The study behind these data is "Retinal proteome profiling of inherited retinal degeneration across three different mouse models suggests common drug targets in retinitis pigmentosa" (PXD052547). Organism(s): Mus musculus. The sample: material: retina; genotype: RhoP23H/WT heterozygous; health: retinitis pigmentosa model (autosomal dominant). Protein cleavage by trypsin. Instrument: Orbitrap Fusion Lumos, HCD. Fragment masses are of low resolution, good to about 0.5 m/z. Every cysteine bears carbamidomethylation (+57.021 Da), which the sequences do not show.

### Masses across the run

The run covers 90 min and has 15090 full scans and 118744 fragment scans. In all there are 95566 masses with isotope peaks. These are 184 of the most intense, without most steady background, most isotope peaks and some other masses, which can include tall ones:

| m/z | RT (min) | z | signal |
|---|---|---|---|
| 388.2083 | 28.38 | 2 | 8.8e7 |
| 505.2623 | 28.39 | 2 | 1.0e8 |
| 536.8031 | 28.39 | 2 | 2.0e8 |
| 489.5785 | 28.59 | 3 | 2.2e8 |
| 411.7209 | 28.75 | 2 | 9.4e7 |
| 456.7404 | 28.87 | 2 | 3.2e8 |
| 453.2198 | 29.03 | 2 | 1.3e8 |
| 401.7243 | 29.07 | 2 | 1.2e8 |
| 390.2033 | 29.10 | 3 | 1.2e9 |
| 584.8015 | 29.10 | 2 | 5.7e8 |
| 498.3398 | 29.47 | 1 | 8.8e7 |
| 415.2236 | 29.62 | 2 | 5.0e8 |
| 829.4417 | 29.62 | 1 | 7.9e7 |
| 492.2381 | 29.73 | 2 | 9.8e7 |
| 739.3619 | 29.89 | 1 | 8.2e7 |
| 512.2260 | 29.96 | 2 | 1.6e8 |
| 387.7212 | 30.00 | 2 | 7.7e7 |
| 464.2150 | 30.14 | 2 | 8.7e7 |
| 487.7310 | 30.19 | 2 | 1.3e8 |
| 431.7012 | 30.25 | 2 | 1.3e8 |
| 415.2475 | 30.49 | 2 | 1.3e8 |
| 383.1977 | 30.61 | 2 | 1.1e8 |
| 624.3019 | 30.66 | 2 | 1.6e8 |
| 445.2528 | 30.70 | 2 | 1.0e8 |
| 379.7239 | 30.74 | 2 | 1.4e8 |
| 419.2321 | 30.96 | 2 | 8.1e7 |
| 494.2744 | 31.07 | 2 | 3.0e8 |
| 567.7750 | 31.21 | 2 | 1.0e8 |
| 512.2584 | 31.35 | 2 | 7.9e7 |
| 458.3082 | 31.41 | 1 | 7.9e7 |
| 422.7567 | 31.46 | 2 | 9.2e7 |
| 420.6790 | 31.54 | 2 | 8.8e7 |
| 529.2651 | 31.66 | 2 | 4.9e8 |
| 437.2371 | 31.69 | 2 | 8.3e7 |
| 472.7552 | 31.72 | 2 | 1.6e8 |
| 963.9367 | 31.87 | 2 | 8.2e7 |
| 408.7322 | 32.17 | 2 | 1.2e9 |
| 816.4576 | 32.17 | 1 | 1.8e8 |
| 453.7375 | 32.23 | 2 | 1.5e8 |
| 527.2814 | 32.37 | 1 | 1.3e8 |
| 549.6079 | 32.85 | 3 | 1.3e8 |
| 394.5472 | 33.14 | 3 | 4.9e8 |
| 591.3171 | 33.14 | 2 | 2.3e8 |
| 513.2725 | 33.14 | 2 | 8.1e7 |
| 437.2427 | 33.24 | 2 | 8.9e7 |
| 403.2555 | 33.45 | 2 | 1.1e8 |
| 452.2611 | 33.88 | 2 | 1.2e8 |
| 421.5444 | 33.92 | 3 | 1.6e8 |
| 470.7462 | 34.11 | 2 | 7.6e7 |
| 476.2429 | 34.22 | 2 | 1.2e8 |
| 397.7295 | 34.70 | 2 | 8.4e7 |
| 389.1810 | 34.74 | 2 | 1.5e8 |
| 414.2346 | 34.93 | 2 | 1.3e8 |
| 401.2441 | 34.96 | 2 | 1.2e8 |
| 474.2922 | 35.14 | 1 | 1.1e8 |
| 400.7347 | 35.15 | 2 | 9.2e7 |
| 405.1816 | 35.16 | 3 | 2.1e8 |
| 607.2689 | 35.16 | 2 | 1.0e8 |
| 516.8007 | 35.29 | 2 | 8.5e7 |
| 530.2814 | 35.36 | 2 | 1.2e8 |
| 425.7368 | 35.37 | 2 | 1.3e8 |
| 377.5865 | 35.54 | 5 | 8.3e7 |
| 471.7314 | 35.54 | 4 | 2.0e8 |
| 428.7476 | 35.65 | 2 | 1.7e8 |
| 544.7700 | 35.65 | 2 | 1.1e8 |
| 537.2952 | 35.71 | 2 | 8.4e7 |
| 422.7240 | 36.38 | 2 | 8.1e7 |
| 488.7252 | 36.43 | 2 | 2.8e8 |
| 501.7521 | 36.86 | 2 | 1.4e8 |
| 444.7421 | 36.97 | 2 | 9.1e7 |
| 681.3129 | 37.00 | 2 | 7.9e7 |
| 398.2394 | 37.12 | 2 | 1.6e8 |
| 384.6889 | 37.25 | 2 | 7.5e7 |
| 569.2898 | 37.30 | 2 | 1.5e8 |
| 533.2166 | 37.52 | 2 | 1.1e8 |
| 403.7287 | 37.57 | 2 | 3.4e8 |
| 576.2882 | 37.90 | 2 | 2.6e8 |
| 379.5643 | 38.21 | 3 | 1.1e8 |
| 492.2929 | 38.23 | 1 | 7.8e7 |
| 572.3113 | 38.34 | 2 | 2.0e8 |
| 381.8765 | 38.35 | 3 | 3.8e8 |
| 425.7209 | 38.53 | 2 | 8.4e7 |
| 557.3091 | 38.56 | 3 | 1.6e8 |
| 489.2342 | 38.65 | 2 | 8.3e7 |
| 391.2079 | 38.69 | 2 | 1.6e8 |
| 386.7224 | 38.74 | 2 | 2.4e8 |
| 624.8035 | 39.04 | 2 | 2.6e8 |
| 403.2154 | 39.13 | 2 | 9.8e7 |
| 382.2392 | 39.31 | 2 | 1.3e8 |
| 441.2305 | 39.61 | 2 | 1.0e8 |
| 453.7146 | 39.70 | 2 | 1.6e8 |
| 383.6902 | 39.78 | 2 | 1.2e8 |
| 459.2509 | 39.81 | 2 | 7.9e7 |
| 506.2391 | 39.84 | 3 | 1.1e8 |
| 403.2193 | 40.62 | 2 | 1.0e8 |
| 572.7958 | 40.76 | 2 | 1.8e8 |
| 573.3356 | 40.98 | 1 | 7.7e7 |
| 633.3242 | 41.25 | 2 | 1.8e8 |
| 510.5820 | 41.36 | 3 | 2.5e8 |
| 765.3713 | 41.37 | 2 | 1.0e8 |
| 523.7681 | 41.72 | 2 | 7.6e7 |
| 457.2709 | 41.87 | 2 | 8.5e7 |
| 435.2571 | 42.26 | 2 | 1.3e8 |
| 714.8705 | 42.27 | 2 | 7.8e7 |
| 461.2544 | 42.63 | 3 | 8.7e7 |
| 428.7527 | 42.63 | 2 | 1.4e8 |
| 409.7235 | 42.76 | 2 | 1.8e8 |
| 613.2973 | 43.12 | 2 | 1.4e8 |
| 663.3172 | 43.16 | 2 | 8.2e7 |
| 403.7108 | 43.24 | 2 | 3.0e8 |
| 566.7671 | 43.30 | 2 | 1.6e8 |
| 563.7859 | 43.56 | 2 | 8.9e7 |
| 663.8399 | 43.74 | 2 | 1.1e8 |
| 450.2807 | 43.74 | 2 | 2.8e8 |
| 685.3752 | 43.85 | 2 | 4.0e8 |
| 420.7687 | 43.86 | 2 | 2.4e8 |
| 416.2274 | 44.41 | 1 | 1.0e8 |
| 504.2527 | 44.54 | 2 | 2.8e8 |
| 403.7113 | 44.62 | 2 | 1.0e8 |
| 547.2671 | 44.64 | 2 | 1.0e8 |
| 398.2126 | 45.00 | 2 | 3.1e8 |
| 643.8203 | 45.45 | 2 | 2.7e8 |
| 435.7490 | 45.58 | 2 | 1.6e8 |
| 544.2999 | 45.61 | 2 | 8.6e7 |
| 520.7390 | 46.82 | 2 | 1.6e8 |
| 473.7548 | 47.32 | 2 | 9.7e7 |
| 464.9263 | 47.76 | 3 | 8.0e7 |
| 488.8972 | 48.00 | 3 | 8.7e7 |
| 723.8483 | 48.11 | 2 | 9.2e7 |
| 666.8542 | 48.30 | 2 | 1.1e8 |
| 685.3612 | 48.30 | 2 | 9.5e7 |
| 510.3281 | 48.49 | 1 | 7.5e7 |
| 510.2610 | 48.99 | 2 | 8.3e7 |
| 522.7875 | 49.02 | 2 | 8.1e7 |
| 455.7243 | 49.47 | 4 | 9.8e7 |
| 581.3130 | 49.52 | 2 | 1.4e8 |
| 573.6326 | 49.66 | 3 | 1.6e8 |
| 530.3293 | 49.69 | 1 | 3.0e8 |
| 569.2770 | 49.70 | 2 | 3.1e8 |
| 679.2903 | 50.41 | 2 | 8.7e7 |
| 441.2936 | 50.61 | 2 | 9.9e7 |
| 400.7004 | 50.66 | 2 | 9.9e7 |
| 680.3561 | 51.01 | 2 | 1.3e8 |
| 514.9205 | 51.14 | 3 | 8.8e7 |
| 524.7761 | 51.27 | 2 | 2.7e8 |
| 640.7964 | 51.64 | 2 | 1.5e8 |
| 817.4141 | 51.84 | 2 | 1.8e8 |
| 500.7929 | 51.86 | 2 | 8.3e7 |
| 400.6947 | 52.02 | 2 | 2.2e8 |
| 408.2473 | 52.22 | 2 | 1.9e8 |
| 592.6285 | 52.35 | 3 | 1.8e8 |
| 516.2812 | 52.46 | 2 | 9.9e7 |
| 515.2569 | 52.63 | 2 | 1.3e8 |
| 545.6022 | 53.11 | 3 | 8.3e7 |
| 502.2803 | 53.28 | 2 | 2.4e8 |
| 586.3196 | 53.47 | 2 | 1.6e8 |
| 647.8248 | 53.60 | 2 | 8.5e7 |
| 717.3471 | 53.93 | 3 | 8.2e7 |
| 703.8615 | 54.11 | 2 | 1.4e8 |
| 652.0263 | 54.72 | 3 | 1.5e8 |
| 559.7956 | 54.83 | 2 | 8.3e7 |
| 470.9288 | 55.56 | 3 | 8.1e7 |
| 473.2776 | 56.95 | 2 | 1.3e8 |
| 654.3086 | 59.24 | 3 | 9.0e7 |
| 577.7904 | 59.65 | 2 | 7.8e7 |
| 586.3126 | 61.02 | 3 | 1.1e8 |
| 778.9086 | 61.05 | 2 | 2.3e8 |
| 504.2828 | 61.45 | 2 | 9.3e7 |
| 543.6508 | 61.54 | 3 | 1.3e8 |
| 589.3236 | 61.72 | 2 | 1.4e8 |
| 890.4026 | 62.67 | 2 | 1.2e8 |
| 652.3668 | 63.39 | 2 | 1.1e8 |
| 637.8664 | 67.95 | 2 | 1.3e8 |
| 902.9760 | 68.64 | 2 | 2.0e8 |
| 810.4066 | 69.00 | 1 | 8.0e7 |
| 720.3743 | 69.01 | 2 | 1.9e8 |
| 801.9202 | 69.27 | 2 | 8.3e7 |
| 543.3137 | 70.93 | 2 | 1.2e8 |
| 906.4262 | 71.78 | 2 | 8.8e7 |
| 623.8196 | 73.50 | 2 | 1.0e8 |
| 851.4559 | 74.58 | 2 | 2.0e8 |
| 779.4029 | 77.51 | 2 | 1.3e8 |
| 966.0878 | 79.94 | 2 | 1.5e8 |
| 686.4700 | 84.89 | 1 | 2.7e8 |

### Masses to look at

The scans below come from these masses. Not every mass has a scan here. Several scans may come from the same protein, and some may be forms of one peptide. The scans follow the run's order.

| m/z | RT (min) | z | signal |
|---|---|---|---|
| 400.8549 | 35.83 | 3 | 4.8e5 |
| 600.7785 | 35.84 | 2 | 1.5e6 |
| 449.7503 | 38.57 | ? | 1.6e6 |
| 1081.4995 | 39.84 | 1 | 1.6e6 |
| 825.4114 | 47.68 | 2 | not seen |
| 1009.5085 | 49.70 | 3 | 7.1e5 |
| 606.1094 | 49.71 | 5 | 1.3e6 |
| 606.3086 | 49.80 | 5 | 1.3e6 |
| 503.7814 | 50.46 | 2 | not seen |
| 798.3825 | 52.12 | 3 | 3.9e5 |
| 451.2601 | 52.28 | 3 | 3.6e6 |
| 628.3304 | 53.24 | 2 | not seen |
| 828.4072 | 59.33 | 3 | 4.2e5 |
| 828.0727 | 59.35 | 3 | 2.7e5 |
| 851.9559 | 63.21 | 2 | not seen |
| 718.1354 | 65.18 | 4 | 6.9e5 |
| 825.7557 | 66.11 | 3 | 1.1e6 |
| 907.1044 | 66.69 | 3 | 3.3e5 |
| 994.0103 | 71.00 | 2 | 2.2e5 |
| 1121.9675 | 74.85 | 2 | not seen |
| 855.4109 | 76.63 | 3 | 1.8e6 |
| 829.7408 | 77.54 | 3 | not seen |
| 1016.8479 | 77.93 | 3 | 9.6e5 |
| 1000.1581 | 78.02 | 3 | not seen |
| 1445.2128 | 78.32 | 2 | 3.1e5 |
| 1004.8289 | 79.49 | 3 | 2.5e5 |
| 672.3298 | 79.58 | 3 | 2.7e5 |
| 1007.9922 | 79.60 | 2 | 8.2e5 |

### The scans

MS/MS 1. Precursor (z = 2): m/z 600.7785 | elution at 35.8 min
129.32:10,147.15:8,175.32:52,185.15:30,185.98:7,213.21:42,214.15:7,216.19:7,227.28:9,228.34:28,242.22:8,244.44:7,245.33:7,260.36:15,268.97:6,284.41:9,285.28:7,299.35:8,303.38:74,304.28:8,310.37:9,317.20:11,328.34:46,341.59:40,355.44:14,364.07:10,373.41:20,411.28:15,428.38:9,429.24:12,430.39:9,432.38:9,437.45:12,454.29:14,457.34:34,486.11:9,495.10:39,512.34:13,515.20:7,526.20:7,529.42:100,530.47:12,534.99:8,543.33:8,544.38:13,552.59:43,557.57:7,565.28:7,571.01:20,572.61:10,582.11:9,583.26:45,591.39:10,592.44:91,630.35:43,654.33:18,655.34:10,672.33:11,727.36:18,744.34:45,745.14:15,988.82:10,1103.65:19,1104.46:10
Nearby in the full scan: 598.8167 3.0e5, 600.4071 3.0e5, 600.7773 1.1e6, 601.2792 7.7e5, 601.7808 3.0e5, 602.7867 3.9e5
Top candidate: PDDENTPEKR (99%)
From: Recoverin (Rcvrn, P34057)
Fragment annotation:
y1+: 175.32
a2+: 185.15
b2+: 213.21
y2+: 303.38
b3-H2O+: 310.37
b3+: 328.34
a4+: 429.24
y3+: 432.38
y7++: 437.45
b4+: 457.34
y8++: 495.10
y4-NH3+: 512.34
y4+: 529.42
y4+ 13C: 530.47
y9++: 552.59
y5+: 630.35
b6-H2O+: 654.33
b6+: 672.33
y6+: 744.34
y8+: 988.82
y9+: 1103.65
y9+ 13C: 1104.46

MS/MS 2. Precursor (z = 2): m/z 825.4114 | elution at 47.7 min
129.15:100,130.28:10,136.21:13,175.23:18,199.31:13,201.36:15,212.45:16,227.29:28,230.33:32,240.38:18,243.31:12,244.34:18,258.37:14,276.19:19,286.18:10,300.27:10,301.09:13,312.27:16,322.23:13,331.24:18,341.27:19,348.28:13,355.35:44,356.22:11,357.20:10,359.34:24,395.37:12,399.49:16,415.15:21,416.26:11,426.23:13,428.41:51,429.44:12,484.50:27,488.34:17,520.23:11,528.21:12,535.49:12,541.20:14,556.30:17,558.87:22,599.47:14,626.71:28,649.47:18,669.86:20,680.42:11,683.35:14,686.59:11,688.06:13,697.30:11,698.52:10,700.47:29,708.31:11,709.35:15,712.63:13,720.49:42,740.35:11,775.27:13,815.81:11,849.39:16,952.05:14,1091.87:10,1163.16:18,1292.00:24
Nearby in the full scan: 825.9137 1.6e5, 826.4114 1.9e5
Top candidate: TKEEAELEANNVFR (99%)
From: UMP-CMP kinase 2, mitochondrial (Cmpk2, Q3U5Q7)
Fragment annotation:
y1+: 175.23
b2+: 230.33
y2+: 322.23
a3+: 331.24
b3-H2O+: 341.27
b3+: 359.34
b4+: 488.34
y4+: 535.49
y5+: 649.47
y6+: 720.49
y13++: 775.27
y7+: 849.39

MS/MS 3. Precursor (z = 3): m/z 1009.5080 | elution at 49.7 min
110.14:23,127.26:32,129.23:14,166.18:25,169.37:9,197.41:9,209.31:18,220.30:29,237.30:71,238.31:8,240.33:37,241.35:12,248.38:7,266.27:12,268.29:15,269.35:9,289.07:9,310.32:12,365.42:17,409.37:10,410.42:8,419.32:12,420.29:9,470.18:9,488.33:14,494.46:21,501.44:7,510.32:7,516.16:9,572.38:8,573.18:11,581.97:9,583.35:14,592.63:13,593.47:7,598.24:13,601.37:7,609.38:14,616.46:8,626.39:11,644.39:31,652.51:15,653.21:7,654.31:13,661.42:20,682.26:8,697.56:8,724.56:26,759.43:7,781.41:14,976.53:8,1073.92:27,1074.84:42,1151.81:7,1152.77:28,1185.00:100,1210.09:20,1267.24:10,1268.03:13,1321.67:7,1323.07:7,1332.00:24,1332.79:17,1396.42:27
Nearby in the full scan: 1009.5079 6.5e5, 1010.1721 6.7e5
Top candidate: VHKEDDGVPVICQVEHPAVTGNLQTQR (90%)
From: Cell adhesion molecule 1 (Cadm1, Q8R5M8)
Fragment annotation:
immonium H: 110.14
a2+: 209.31
b2+: 237.30
b3+: 365.42
b4+: 494.46
b5+: 609.38
y12++: 661.42
b6+: 724.56
y6+: 759.43
b7+: 781.41
y11+: 1185.00
y22++: 1210.09
y23++: 1267.24
y24++: 1332.00

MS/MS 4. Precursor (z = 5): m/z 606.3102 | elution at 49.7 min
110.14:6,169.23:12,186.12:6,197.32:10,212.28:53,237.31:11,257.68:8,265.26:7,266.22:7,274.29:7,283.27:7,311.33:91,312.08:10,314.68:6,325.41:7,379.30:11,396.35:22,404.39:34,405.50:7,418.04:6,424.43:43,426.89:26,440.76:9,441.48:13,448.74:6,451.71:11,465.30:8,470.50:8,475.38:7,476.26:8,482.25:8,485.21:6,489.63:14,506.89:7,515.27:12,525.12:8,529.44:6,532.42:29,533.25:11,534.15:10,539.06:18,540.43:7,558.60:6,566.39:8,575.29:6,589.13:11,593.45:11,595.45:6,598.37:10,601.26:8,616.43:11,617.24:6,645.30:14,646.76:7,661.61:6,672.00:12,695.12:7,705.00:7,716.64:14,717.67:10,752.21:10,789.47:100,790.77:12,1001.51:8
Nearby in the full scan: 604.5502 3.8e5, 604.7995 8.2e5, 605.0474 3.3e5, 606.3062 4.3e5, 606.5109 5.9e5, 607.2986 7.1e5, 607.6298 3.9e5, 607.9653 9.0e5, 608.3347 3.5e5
Top candidate: VHKEDDGVPVICQVEHPAVTGNLQTQR isolated at M+1 (30%)
From: Cell adhesion molecule 1 (Cadm1, Q8R5M8), if the peptide is right
Fragment annotation:
immonium H: 110.14
b2+: 237.31
y3+: 404.39
y3+ 13C: 405.50
b8++: 440.76
b9++: 489.63
y4+: 532.42
y4+ 13C: 533.25
b10++: 539.06
b11++: 595.45
y5+ or y17-H2O+++: 645.30
y12++: 661.61
y19+++: 716.64

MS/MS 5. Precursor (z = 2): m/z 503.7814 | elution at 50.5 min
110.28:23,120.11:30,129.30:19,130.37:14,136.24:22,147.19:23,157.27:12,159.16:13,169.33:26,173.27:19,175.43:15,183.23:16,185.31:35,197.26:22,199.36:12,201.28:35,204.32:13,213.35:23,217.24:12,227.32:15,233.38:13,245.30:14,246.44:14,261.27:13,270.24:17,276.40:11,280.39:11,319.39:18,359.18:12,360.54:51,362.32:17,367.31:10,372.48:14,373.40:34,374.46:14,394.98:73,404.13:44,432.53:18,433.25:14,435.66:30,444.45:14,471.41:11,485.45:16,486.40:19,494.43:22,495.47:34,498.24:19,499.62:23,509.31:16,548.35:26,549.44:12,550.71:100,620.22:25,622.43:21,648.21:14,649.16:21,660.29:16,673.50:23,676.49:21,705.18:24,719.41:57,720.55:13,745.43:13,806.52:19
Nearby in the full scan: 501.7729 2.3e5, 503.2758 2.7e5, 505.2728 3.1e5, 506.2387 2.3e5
Top candidate: ISSPLFNTK (85%)
From: UDP-N-acetylglucosamine--peptide N-acetylglucosaminyltransferase 110 kDa subunit (Ogt, Q8CGY8)
Fragment annotation:
immonium F: 120.11
y1+: 147.19
a2+: 173.27
b2-H2O+: 183.23
b2+: 201.28
b3-H2O+: 270.24
y6++: 360.54
y3+: 362.32
b4-H2O+: 367.31
y7++: 404.13
b5+: 498.24
y4+: 509.31
y5+: 622.43
y6+: 719.41
y6+ 13C: 720.55
y7+: 806.52

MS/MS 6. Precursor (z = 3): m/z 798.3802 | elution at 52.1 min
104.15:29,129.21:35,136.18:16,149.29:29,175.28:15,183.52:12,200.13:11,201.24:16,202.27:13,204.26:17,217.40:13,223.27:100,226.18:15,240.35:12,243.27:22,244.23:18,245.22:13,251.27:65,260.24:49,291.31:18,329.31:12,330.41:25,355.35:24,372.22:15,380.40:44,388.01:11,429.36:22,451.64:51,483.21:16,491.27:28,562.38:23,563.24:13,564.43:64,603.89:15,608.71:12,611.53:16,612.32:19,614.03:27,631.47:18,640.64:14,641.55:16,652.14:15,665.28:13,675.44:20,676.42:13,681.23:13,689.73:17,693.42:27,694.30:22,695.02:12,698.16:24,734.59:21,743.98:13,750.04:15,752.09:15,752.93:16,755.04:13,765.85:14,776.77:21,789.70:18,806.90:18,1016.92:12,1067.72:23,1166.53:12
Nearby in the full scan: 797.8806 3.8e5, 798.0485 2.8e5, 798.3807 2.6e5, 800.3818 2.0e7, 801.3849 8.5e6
Top candidate: MQQENMKPQEQLTLEPYER isolated at M+1 (75%); alternatively MQQENMKPQEQ[Deamidated]LTLEPYER (5%)
From: rRNA 2'-O-methyltransferase fibrillarin (Fbl, P35550), if the peptide is right
Fragment annotation for the leading candidate:
immonium M: 104.15
immonium Y: 136.18
y1+: 175.28
b2-NH3+: 243.27
b2+: 260.24
y4+: 564.43
b10-H2O++: 614.03
b5+: 631.47
y5-H2O+: 675.44
y5+: 693.42
y12++: 752.09

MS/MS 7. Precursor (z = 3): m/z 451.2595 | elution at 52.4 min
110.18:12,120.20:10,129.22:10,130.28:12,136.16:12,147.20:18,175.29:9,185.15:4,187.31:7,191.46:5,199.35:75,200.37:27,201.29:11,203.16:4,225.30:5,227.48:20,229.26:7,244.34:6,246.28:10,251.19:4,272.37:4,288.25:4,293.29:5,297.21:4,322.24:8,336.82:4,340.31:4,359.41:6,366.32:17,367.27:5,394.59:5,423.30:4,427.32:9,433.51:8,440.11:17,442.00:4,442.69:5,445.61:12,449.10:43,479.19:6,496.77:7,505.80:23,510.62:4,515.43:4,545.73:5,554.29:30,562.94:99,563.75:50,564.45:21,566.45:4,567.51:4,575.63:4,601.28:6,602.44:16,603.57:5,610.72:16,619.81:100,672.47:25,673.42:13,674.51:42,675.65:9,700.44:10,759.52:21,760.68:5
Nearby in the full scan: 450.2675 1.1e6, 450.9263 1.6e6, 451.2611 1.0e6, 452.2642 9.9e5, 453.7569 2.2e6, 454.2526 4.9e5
Top candidate: LLM[Oxidation]TFGADLKVK (90%)
From: Ankyrin repeat domain-containing protein 1 (Ankrd1, Q9CR42)
Fragment annotation:
immonium F: 120.20
y1-H2O+: 129.22
y1+: 147.20
a2+: 199.35
y2-NH3+: 229.26
y2+: 246.28
b6++: 340.31
p-H2O+++: 445.61
b10++ or y10-H2O++: 554.29
y5+: 602.44
y11++: 619.81

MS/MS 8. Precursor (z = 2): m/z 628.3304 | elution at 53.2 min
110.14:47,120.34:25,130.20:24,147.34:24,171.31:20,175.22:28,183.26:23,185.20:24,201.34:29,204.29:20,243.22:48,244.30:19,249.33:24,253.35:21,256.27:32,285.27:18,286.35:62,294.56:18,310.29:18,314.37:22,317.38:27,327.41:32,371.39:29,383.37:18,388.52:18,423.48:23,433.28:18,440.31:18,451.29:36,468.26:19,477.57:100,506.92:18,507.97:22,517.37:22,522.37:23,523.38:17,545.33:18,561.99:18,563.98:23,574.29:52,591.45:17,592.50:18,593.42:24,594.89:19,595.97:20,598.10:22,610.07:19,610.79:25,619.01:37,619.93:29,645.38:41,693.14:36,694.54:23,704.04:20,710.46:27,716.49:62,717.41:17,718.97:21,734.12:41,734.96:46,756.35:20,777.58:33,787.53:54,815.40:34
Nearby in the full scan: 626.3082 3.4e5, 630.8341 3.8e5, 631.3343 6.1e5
Top candidate: EPLEAAAGEALGK (95%); alternatively ELPEAAAGEALGK (5%)
From: Retinol dehydrogenase (Rdh8, D3Z6W3)
Fragment annotation for the leading candidate:
y1-NH3+: 130.20
y1+: 147.34
y2+: 204.29
y3+: 317.38
y4+: 388.52
b4-H2O+: 451.29
y5+: 517.37
b5-H2O+: 522.37
y12++: 563.98
y6+: 574.29
b6-H2O+: 593.42
p-H2O++: 619.01
y7+: 645.38
y8+: 716.49
y8+ 13C: 717.41
y9+: 787.53

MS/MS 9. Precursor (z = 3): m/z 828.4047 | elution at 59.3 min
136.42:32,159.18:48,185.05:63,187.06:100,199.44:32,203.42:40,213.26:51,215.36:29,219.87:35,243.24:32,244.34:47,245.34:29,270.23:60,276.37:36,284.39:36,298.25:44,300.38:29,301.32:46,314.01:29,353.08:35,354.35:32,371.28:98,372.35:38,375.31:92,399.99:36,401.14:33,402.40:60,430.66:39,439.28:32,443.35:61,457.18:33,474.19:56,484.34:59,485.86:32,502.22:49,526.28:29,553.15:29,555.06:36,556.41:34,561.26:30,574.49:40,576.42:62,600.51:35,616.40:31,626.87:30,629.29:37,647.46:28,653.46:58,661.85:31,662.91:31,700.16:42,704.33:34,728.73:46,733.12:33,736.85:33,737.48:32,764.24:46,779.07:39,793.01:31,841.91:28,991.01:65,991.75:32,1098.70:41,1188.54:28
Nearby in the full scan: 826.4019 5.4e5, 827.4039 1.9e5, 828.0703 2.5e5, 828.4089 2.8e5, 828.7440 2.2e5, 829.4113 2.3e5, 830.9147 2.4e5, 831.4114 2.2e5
Top candidate: GETTLWNPGCDHAGIATQ[Deamidated]VVVEK (75%); alternatively GETTLWNPGCDHAGIATQVVVEK isolated at M+1 (10%)
From: Valine--tRNA ligase (Vars1, Q9Z1Q9)
Fragment annotation for the leading candidate:
immonium W: 159.18
b2+: 187.06
y2+: 276.37
y3+: 375.31
y4+: 474.19
b5+: 502.22
b11++: 616.40
y12++: 626.87
y14++: 764.24
y15++: 793.01
y16++: 841.91
y18++: 991.75
y20++: 1098.70

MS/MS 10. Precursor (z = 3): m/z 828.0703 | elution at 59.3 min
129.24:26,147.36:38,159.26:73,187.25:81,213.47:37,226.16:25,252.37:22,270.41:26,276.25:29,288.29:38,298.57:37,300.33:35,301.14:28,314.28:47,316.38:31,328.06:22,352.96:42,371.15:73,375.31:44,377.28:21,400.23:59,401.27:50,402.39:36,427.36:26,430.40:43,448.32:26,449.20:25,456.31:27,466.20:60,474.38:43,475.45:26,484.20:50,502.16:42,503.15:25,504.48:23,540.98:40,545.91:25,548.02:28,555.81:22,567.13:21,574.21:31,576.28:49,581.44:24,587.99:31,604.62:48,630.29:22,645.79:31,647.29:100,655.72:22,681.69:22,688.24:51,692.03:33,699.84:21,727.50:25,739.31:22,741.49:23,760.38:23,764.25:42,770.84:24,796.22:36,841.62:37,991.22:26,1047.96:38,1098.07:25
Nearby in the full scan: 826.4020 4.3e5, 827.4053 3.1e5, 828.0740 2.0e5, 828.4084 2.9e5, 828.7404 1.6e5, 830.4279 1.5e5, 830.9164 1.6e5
Top candidate: GETTLWNPGCDHAGIATQVVVEK (99%)
From: Valine--tRNA ligase (Vars1, Q9Z1Q9)
Fragment annotation:
y1-H2O+: 129.24
y1+: 147.36
immonium W: 159.26
b2+: 187.25
y2+: 276.25
b3+: 288.29
y3+: 375.31
y4-H2O+ or y13+++: 456.31
y4+: 474.38
b5+: 502.16
b6+: 688.24
y14++: 764.25
y18++: 991.22
y19++: 1047.96
y20++: 1098.07

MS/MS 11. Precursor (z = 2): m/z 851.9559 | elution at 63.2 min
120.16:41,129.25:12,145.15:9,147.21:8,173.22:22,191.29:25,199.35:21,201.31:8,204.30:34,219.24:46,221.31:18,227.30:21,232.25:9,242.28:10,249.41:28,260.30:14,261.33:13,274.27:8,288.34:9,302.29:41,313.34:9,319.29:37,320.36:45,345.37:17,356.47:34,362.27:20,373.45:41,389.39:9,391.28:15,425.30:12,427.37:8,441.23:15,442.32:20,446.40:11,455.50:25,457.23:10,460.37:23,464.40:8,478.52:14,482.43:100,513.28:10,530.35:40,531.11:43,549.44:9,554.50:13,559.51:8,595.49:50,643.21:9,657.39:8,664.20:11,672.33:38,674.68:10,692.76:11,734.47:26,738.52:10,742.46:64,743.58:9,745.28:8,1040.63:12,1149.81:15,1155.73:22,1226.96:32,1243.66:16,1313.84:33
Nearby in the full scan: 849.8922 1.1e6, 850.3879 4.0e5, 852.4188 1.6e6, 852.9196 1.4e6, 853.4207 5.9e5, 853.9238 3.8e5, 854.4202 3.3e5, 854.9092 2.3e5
Top candidate: IIEVVEANYPETLGR (90%)
From: SEC14-like protein 1 (Sec14l1, A8Y5H7)
Fragment annotation:
a2+: 199.35
b2+: 227.30
y2+: 232.25
y3+: 345.37
b3+: 356.47
a4+: 427.37
y4+: 446.40
b4+: 455.50
b5+: 554.50
y6+: 672.33
y12++: 674.68
y10+: 1149.81

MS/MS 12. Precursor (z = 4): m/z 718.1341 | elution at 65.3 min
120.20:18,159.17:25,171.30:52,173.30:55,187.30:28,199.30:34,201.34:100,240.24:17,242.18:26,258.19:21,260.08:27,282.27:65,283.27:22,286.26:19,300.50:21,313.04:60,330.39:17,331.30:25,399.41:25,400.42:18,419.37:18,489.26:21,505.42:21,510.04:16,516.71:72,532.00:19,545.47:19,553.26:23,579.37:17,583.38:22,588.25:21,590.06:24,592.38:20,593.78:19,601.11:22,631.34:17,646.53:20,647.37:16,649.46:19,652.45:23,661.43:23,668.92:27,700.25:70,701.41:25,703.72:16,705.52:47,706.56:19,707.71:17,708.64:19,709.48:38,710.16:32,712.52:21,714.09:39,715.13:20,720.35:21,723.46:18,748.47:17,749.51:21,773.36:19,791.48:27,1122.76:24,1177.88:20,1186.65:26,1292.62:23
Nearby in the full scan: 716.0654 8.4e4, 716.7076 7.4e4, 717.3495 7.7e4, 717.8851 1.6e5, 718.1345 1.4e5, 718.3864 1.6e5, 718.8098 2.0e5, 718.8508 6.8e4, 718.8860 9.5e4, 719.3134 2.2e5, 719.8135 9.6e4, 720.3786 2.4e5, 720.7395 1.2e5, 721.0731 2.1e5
Top candidate: ISVVVETVYTHVLHPYPTQITQSEK isolated at M+1 (45%); alternatively ISVVVETVYTHVLHPYPTQ[Deamidated]ITQSEK (40%)
From: Dolichyl-diphosphooligosaccharide--protein glycosyltransferase subunit 1 (Rpn1, Q91YQ5)
Fragment annotation for the leading candidate:
a2+: 173.30
b2+: 201.34
y2-H2O+: 258.19
b3-H2O+: 282.27
b3+: 300.50
b4+: 399.41
y9++: 516.71
y5+: 592.38
y11++: 646.53
y6+: 705.52
y6+ 13C: 706.56
y19+++: 748.47
y20+++: 791.48

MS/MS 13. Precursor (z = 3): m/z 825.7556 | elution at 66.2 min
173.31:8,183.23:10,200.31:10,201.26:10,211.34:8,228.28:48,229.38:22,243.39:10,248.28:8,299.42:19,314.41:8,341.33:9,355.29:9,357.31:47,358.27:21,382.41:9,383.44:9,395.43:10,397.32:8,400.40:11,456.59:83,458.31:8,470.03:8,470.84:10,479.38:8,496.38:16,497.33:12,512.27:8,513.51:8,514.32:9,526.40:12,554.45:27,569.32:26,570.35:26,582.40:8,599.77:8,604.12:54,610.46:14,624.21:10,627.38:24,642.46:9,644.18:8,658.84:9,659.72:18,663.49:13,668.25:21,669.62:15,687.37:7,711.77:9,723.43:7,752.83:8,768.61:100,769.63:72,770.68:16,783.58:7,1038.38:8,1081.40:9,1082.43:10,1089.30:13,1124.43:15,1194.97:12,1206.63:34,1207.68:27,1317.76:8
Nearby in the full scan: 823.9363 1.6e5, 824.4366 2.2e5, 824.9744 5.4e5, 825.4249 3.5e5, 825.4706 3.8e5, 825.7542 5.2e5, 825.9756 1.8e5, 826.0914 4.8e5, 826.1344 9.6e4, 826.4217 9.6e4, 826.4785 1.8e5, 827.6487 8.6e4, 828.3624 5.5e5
Top candidate: LNATNIELATVQPGQNFHMFTK isolated at M+1 (30%); alternatively LNATNIELATVQPGQN[Deamidated]FHMFTK (25%); alternatively LNATNIELATVQ[Deamidated]PGQNFHMFTK (15%); alternatively LNATNIELATVQPGQ[Deamidated]NFHMFTK (15%)
From: Proteasome subunit alpha type-5 (Psma5, Q9Z2U1)
Fragment annotation for the leading candidate:
a2+: 200.31
b2+: 228.28
y2+: 248.28
b3+: 299.42
b6++: 314.41
b4-H2O+: 382.41
y3+: 395.43
b4+: 400.40
b5-H2O+: 496.38
b5+: 514.32
y4+: 526.40
y10++: 604.12
b6-NH3+: 610.46
b6+: 627.38
y5+: 663.49
y11++: 668.25
y18++: 1038.38
y20++: 1124.43
y10+: 1206.63
y10+ 13C: 1207.68
y11-NH3+: 1317.76

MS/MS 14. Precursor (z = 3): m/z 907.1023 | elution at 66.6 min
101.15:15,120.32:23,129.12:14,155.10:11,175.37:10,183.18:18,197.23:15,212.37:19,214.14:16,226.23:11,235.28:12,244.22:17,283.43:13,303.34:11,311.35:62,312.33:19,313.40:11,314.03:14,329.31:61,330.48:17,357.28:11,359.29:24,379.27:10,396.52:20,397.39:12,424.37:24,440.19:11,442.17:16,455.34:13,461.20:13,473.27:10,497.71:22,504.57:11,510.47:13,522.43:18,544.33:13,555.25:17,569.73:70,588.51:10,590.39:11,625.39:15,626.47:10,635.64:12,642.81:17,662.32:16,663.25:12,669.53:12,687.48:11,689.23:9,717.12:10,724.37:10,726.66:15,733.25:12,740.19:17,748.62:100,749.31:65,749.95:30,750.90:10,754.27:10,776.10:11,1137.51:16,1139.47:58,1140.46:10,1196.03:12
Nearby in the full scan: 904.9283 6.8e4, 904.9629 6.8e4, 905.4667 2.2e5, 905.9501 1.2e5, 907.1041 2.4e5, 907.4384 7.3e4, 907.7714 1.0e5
Top candidate: EAQIFDYNEIPNFPQSTVQGHAGR isolated at M+1 (40%); alternatively EAQIFDYNEIPN[Deamidated]FPQSTVQGHAGR (25%); alternatively EAQIFDYN[Deamidated]EIPNFPQSTVQGHAGR (20%)
From: Purine nucleoside phosphorylase (Pnp, P23492)
Fragment annotation for the leading candidate:
b2-H2O+: 183.18
y2-H2O+: 214.14
y3+: 303.34
b3-H2O+: 311.35
b3+: 329.31
y4+: 440.19
b4+: 442.17
y11++: 569.73
y6+: 625.39
y12++: 642.81
y7+: 724.37
y14++: 748.62
y11+: 1137.51
y20++: 1139.47
y21++: 1196.03

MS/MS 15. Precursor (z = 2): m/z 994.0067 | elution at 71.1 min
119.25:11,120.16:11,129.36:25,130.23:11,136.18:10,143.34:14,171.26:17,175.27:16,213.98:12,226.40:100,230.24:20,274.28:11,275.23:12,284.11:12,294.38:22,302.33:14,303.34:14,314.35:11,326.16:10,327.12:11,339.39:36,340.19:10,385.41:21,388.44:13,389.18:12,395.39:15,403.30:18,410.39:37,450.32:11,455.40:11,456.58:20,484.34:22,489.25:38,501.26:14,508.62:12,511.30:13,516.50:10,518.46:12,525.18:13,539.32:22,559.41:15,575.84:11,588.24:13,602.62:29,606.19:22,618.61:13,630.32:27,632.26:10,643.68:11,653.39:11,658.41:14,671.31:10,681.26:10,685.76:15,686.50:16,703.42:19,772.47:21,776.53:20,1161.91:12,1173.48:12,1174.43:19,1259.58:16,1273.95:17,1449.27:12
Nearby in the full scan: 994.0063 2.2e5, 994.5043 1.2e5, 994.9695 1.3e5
Top candidate: PQLAEFQADSQGLLWQR (99%)
From: UMP-CMP kinase 2, mitochondrial (Cmpk2, Q3U5Q7)
Fragment annotation:
y1+: 175.27
b2+: 226.40
y2+: 303.34
b3+: 339.39
b4+: 410.39
y3+: 489.25
a5+: 511.30
b5+: 539.32
y4+: 602.62
a6+: 658.41
b6+: 686.50
y6+: 772.47

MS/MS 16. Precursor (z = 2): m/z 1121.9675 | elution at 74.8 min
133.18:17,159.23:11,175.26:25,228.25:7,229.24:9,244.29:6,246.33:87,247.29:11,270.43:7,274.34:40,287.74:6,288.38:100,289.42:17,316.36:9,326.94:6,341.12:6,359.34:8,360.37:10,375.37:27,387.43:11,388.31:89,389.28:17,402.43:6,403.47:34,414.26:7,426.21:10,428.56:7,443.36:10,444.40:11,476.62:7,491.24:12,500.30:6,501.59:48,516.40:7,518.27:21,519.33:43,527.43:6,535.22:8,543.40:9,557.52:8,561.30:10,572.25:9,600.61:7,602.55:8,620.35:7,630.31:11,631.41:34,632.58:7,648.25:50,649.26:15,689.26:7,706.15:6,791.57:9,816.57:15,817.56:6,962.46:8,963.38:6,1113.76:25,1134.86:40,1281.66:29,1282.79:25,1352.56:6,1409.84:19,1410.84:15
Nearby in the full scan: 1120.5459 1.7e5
Top candidate: CINMEWGAFGDNGCLDDIR (99%)
From: Hexokinase-1 (Hk1, P17710)
Fragment annotation:
a1+: 133.18
immonium W: 159.23
y1+: 175.26
a2+: 246.33
y2-H2O+: 270.43
b2+: 274.34
y2+: 288.38
a3+: 360.37
b3+: 388.31
b3+ 13C: 389.28
y3+: 403.47
a4+: 491.24
y4-H2O+: 500.30
y4+: 518.27
b4+: 519.33
a5+: 620.35
b5-H2O+: 630.31
y5+: 631.41
y5+ 13C: 632.58
b5+: 648.25
b5+ 13C: 649.26
y6+: 791.57
b6-H2O+: 816.57
b8+ or y8+: 962.46
y10+: 1134.86
y11+ or b11+: 1281.66
y12+: 1352.56
y13+: 1409.84
y13+ 13C: 1410.84

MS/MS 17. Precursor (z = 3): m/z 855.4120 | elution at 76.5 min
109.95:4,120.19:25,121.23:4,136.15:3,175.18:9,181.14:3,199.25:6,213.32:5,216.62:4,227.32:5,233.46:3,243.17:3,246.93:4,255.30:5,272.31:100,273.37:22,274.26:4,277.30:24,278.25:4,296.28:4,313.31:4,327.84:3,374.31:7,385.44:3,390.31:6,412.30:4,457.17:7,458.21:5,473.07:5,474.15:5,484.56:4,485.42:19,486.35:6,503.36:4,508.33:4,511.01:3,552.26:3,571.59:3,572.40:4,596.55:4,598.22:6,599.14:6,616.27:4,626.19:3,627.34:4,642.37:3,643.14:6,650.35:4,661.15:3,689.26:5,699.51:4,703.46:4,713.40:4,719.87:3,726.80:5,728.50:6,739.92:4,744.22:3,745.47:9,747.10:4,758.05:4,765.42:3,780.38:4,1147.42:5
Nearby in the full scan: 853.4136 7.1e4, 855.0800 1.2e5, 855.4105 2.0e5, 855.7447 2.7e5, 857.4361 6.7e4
Top candidate: EPFELEAFYTNLHEVPYPDPR isolated at M+1 (80%); alternatively EPFELEAFYTN[Deamidated]LHEVPYPDPR (5%)
From: Heat shock 70 kDa protein 4L (Hspa4l, P48722)
Fragment annotation for the leading candidate:
immonium F: 120.19
immonium Y: 136.15
y1+: 175.18
a2+: 199.25
b2+: 227.32
y2-NH3+: 255.30
y2+: 272.31
b3+: 374.31
b4-H2O+: 485.42
b4-H2O+ 13C: 486.35
b4+: 503.36
b6+: 745.47

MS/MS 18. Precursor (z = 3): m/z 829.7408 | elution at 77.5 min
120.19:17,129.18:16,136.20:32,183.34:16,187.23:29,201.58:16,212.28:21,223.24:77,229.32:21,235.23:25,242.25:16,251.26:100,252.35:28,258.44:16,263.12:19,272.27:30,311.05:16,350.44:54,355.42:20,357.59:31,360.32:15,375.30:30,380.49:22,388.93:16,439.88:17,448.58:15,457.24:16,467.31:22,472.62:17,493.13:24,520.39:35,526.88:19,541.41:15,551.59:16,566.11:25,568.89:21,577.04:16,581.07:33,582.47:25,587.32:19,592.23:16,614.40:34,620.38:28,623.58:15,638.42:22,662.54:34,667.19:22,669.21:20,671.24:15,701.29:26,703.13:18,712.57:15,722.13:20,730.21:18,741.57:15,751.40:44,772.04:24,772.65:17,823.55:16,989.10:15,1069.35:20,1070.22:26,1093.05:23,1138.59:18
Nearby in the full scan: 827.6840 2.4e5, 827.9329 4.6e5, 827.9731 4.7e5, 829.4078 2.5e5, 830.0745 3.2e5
Top candidate: RFPTCPLIPMFVDSDTVSEFK isolated at M+1 (45%)
From: SEC14-like protein 1 (Sec14l1, A8Y5H7), if the peptide is right
Fragment annotation:
immonium F: 120.19
a1+ or y1-H2O+: 129.18
y3++: 212.28
b6++: 380.49
y4-NH3+ or b8++: 493.13
y5-NH3+: 592.23
b5+: 662.54
y12++: 703.13
y13++: 751.40
p-H2O+++: 823.55
b17++: 989.10

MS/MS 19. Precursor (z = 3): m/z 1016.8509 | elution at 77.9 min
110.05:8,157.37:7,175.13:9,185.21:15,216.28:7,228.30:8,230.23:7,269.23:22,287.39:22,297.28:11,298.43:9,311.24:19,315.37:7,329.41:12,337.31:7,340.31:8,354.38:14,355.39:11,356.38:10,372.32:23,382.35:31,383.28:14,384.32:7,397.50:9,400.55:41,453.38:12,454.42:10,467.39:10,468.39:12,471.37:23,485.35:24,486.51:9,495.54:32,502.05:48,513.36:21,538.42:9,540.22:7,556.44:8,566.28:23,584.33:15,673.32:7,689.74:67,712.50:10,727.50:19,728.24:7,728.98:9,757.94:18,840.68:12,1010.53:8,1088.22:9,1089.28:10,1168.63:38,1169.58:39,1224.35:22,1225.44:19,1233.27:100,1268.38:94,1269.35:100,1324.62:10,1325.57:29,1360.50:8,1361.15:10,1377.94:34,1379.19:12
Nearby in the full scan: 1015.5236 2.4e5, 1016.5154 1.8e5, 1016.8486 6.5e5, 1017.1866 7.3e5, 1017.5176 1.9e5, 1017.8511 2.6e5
Top candidate: LGGTALAQCFSQLGEHPPDLDLPENLVR isolated at M+1 (85%)
From: Phosphoribosylformylglycinamidine synthase (Pfas, Q5SUR0)
Fragment annotation:
immonium H: 110.05
y1-H2O+: 157.37
y1+: 175.13
b3+: 228.30
b4-H2O+: 311.24
b4+: 329.41
a5+: 372.32
b5-H2O+: 382.35
b5+: 400.55
a6+: 485.35
b6+: 513.36
a7+: 556.44
b7-H2O+: 566.28
b7+: 584.33
y12++: 689.74
b8+: 712.50
y6+: 727.50
y13++: 757.94
y7+: 840.68
p-H2O+++: 1010.53
y20++: 1168.63
y22++: 1268.38
y23++: 1324.62
y24++: 1360.50
y12+: 1377.94

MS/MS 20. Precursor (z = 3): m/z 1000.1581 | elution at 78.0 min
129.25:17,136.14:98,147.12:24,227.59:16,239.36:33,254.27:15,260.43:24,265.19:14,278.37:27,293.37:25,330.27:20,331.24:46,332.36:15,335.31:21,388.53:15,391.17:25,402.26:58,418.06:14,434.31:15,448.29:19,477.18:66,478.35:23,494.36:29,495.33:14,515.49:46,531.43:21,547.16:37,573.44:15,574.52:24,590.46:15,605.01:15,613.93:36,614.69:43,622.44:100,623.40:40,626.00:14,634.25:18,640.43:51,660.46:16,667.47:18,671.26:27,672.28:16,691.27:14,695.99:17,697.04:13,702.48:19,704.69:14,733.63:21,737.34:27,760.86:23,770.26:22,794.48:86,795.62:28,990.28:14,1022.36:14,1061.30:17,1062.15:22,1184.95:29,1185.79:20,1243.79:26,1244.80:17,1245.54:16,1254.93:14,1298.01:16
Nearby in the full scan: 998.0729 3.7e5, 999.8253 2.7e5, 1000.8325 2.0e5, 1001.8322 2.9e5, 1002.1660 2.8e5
Top candidate: THYIVGYNLPSYEYLYN[Deamidated]LGDQYALK (70%); alternatively THYIVGYNLPSYEYLYNLGDQYALK isolated at M+1 (25%)
From: Dolichyl-diphosphooligosaccharide--protein glycosyltransferase subunit 1 (Rpn1, Q91YQ5)
Fragment annotation for the leading candidate:
y1-H2O+: 129.25
immonium Y: 136.14
y1+: 147.12
b2+: 239.36
y2+: 260.43
y3+: 331.24
b3+: 402.26
b7++: 418.06
y4+: 494.36
b4+: 515.49
b9++: 531.43
y5+: 622.44
y5+ 13C: 623.40
b6+: 671.26
b12-H2O++: 695.99
y6+: 737.34
y7+: 794.48
y7+ 13C: 795.62
y9+: 1022.36
b11+: 1245.54

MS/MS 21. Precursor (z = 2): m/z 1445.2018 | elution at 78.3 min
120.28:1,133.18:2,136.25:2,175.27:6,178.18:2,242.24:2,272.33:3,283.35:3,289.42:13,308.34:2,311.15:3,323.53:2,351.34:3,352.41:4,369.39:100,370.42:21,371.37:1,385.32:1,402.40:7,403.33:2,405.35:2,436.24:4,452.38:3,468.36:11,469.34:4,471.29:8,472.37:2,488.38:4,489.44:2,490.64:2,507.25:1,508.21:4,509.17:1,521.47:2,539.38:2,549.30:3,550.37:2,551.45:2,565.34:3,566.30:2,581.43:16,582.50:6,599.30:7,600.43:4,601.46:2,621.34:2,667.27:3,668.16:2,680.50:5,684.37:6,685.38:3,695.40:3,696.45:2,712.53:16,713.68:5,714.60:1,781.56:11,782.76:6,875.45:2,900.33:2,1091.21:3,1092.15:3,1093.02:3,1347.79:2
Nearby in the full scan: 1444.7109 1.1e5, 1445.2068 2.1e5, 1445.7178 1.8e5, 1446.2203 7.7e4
Top candidate: YFCQLYTDPPQ[Deamidated]ESYTTITVLVPPR (35%)
From: Cell adhesion molecule 1 (Cadm1, Q8R5M8), if the peptide is right
Fragment annotation:
y1+: 175.27
y2+: 272.33
a2+: 283.35
b2+: 311.15
y3-H2O+: 351.34
y3+: 369.39
y3+ 13C: 370.42
y4+: 468.36
y4+ 13C: 469.34
b3+: 471.29
b3+ 13C: 472.37
y5+: 581.43
y5+ 13C: 582.50
b4+: 599.30
y6+: 680.50
a5+: 684.37
b5-NH3+: 695.40
b5-NH3+ 13C: 696.45
b5+: 712.53
b5+ 13C: 713.68
y7+: 781.56
y7+ 13C: 782.76
b6+: 875.45

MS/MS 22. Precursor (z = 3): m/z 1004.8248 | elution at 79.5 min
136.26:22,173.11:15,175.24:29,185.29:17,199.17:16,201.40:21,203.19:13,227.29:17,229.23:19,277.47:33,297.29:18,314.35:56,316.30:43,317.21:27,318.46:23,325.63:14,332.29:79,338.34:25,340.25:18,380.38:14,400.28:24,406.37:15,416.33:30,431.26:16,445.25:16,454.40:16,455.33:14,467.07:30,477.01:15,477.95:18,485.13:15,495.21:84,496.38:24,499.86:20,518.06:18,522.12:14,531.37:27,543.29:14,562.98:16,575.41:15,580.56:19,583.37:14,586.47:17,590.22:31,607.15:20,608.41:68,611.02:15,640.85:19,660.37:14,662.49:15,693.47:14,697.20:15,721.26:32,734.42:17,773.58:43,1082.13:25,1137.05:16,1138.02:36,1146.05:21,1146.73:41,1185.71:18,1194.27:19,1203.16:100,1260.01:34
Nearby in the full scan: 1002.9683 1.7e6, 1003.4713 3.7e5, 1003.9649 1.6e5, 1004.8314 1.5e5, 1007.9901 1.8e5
Top candidate: DSEYLLQENEPNLSLDQ[Deamidated]HLLEDLQR (35%); alternatively DSEYLLQENEPNLSLDQHLLEDLQR isolated at M+1 (30%); alternatively DSEYLLQ[Deamidated]ENEPNLSLDQHLLEDLQR (10%); alternatively DSEYLLQENEPN[Deamidated]LSLDQHLLEDLQR (10%)
From: ATP-dependent DNA/RNA helicase DHX36 (Dhx36, Q8VHK9)
Fragment annotation for the leading candidate:
immonium Y: 136.26
y1+: 175.24
b2+: 203.19
b3+: 332.29
y3+: 416.33
b4+: 495.21
b4+ 13C: 496.38
y4+: 531.37
b5+: 608.41
y5+: 660.37
a6+: 693.47
b6+: 721.26
y12++: 734.42
y6+ or b13++: 773.58
y19++: 1146.73
y20++: 1203.16
y21++: 1260.01

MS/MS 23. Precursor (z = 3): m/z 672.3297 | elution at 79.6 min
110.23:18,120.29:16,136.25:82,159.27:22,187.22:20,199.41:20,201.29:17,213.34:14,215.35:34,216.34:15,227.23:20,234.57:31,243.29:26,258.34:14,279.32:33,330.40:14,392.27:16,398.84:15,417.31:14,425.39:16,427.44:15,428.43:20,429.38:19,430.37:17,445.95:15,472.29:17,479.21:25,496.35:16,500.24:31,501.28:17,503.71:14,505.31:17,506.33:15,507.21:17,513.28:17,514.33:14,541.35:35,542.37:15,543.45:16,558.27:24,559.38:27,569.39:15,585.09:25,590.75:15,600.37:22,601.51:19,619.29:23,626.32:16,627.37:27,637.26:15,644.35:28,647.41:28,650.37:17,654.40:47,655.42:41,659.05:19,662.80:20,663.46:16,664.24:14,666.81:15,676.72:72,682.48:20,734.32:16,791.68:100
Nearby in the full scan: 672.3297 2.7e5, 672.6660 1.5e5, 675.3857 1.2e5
Top candidate: LEWAFSLYDVDGNGTISK (99%)
From: Recoverin (Rcvrn, P34057)
Fragment annotation:
immonium F: 120.29
immonium Y: 136.25
immonium W: 159.27
a2+: 215.35
y2+: 234.57
b2+: 243.29
y9++: 445.95
b4+: 500.24
y10++: 503.71
y5+: 505.31
y11++: 585.09
b5+: 647.41
p-H2O+++: 666.81
y7+: 676.72
y8+: 791.68

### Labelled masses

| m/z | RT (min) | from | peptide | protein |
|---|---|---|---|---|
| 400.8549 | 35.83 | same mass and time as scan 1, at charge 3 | PDDENTPEKR | Rcvrn |
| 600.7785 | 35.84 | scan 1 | PDDENTPEKR | Rcvrn |
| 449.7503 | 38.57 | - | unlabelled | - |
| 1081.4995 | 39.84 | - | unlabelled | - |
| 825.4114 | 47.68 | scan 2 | TKEEAELEANNVFR | Cmpk2 |
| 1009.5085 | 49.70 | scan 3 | VHKEDDGVPVICQVEHPAVTGNLQTQR | Cadm1 |
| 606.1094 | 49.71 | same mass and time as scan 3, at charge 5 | VHKEDDGVPVICQVEHPAVTGNLQTQR | Cadm1 |
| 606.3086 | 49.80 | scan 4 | VHKEDDGVPVICQVEHPAVTGNLQTQR isolated at M+1 (only a guess) | Cadm1, if the peptide is right |
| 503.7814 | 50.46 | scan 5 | ISSPLFNTK | Ogt |
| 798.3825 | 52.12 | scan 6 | MQQENMKPQEQLTLEPYER isolated at M+1 (uncertain) | Fbl, if the peptide is right |
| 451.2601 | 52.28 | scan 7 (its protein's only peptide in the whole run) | LLM[Oxidation]TFGADLKVK | Ankrd1 (rests on one peptide) |
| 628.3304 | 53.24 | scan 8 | EPLEAAAGEALGK | Rdh8 |
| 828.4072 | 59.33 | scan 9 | GETTLWNPGCDHAGIATQ[Deamidated]VVVEK (uncertain) | Vars1 |
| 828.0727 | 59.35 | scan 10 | GETTLWNPGCDHAGIATQVVVEK | Vars1 |
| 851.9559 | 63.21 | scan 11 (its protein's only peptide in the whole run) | IIEVVEANYPETLGR | Sec14l1 (rests on one peptide) |
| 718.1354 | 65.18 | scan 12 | ISVVVETVYTHVLHPYPTQITQSEK isolated at M+1 (uncertain) | Rpn1 |
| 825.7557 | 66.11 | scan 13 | LNATNIELATVQPGQNFHMFTK isolated at M+1 (modification uncertain) | Psma5 |
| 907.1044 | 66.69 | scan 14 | EAQIFDYNEIPNFPQSTVQGHAGR isolated at M+1 (modification uncertain) | Pnp |
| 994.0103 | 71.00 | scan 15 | PQLAEFQADSQGLLWQR | Cmpk2 |
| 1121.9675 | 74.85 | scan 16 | CINMEWGAFGDNGCLDDIR | Hk1 |
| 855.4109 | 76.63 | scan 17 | EPFELEAFYTNLHEVPYPDPR isolated at M+1 (uncertain) | Hspa4l |
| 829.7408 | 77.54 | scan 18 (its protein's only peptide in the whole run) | RFPTCPLIPMFVDSDTVSEFK isolated at M+1 (only a guess) | Sec14l1, if the peptide is right (rests on one peptide) |
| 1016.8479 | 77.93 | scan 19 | LGGTALAQCFSQLGEHPPDLDLPENLVR isolated at M+1 | Pfas |
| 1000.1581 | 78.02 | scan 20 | THYIVGYNLPSYEYLYN[Deamidated]LGDQYALK (modification uncertain) | Rpn1 |
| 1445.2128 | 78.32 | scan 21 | YFCQLYTDPPQ[Deamidated]ESYTTITVLVPPR (only a guess) | Cadm1, if the peptide is right |
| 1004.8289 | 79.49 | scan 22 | DSEYLLQENEPNLSLDQ[Deamidated]HLLEDLQR (modification uncertain) | Dhx36 |
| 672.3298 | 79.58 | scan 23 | LEWAFSLYDVDGNGTISK | Rcvrn |
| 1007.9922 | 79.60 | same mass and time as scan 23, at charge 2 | LEWAFSLYDVDGNGTISK | Rcvrn |

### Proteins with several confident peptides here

- Scans 1 and 23: 2 peptides of Recoverin (Rcvrn, P34057). These scans cover residues 102-119 and 142-151 of its 202 residues.
- Scans 2 and 15: 2 peptides of UMP-CMP kinase 2, mitochondrial (Cmpk2, Q3U5Q7). These scans cover residues 159-175 and 394-407 of its 447 residues.
- Scans 12 and 20: 2 peptides of Dolichyl-diphosphooligosaccharide--protein glycosyltransferase subunit 1 (Rpn1, Q91YQ5). These scans cover residues 128-152 and 329-353 of its 608 residues.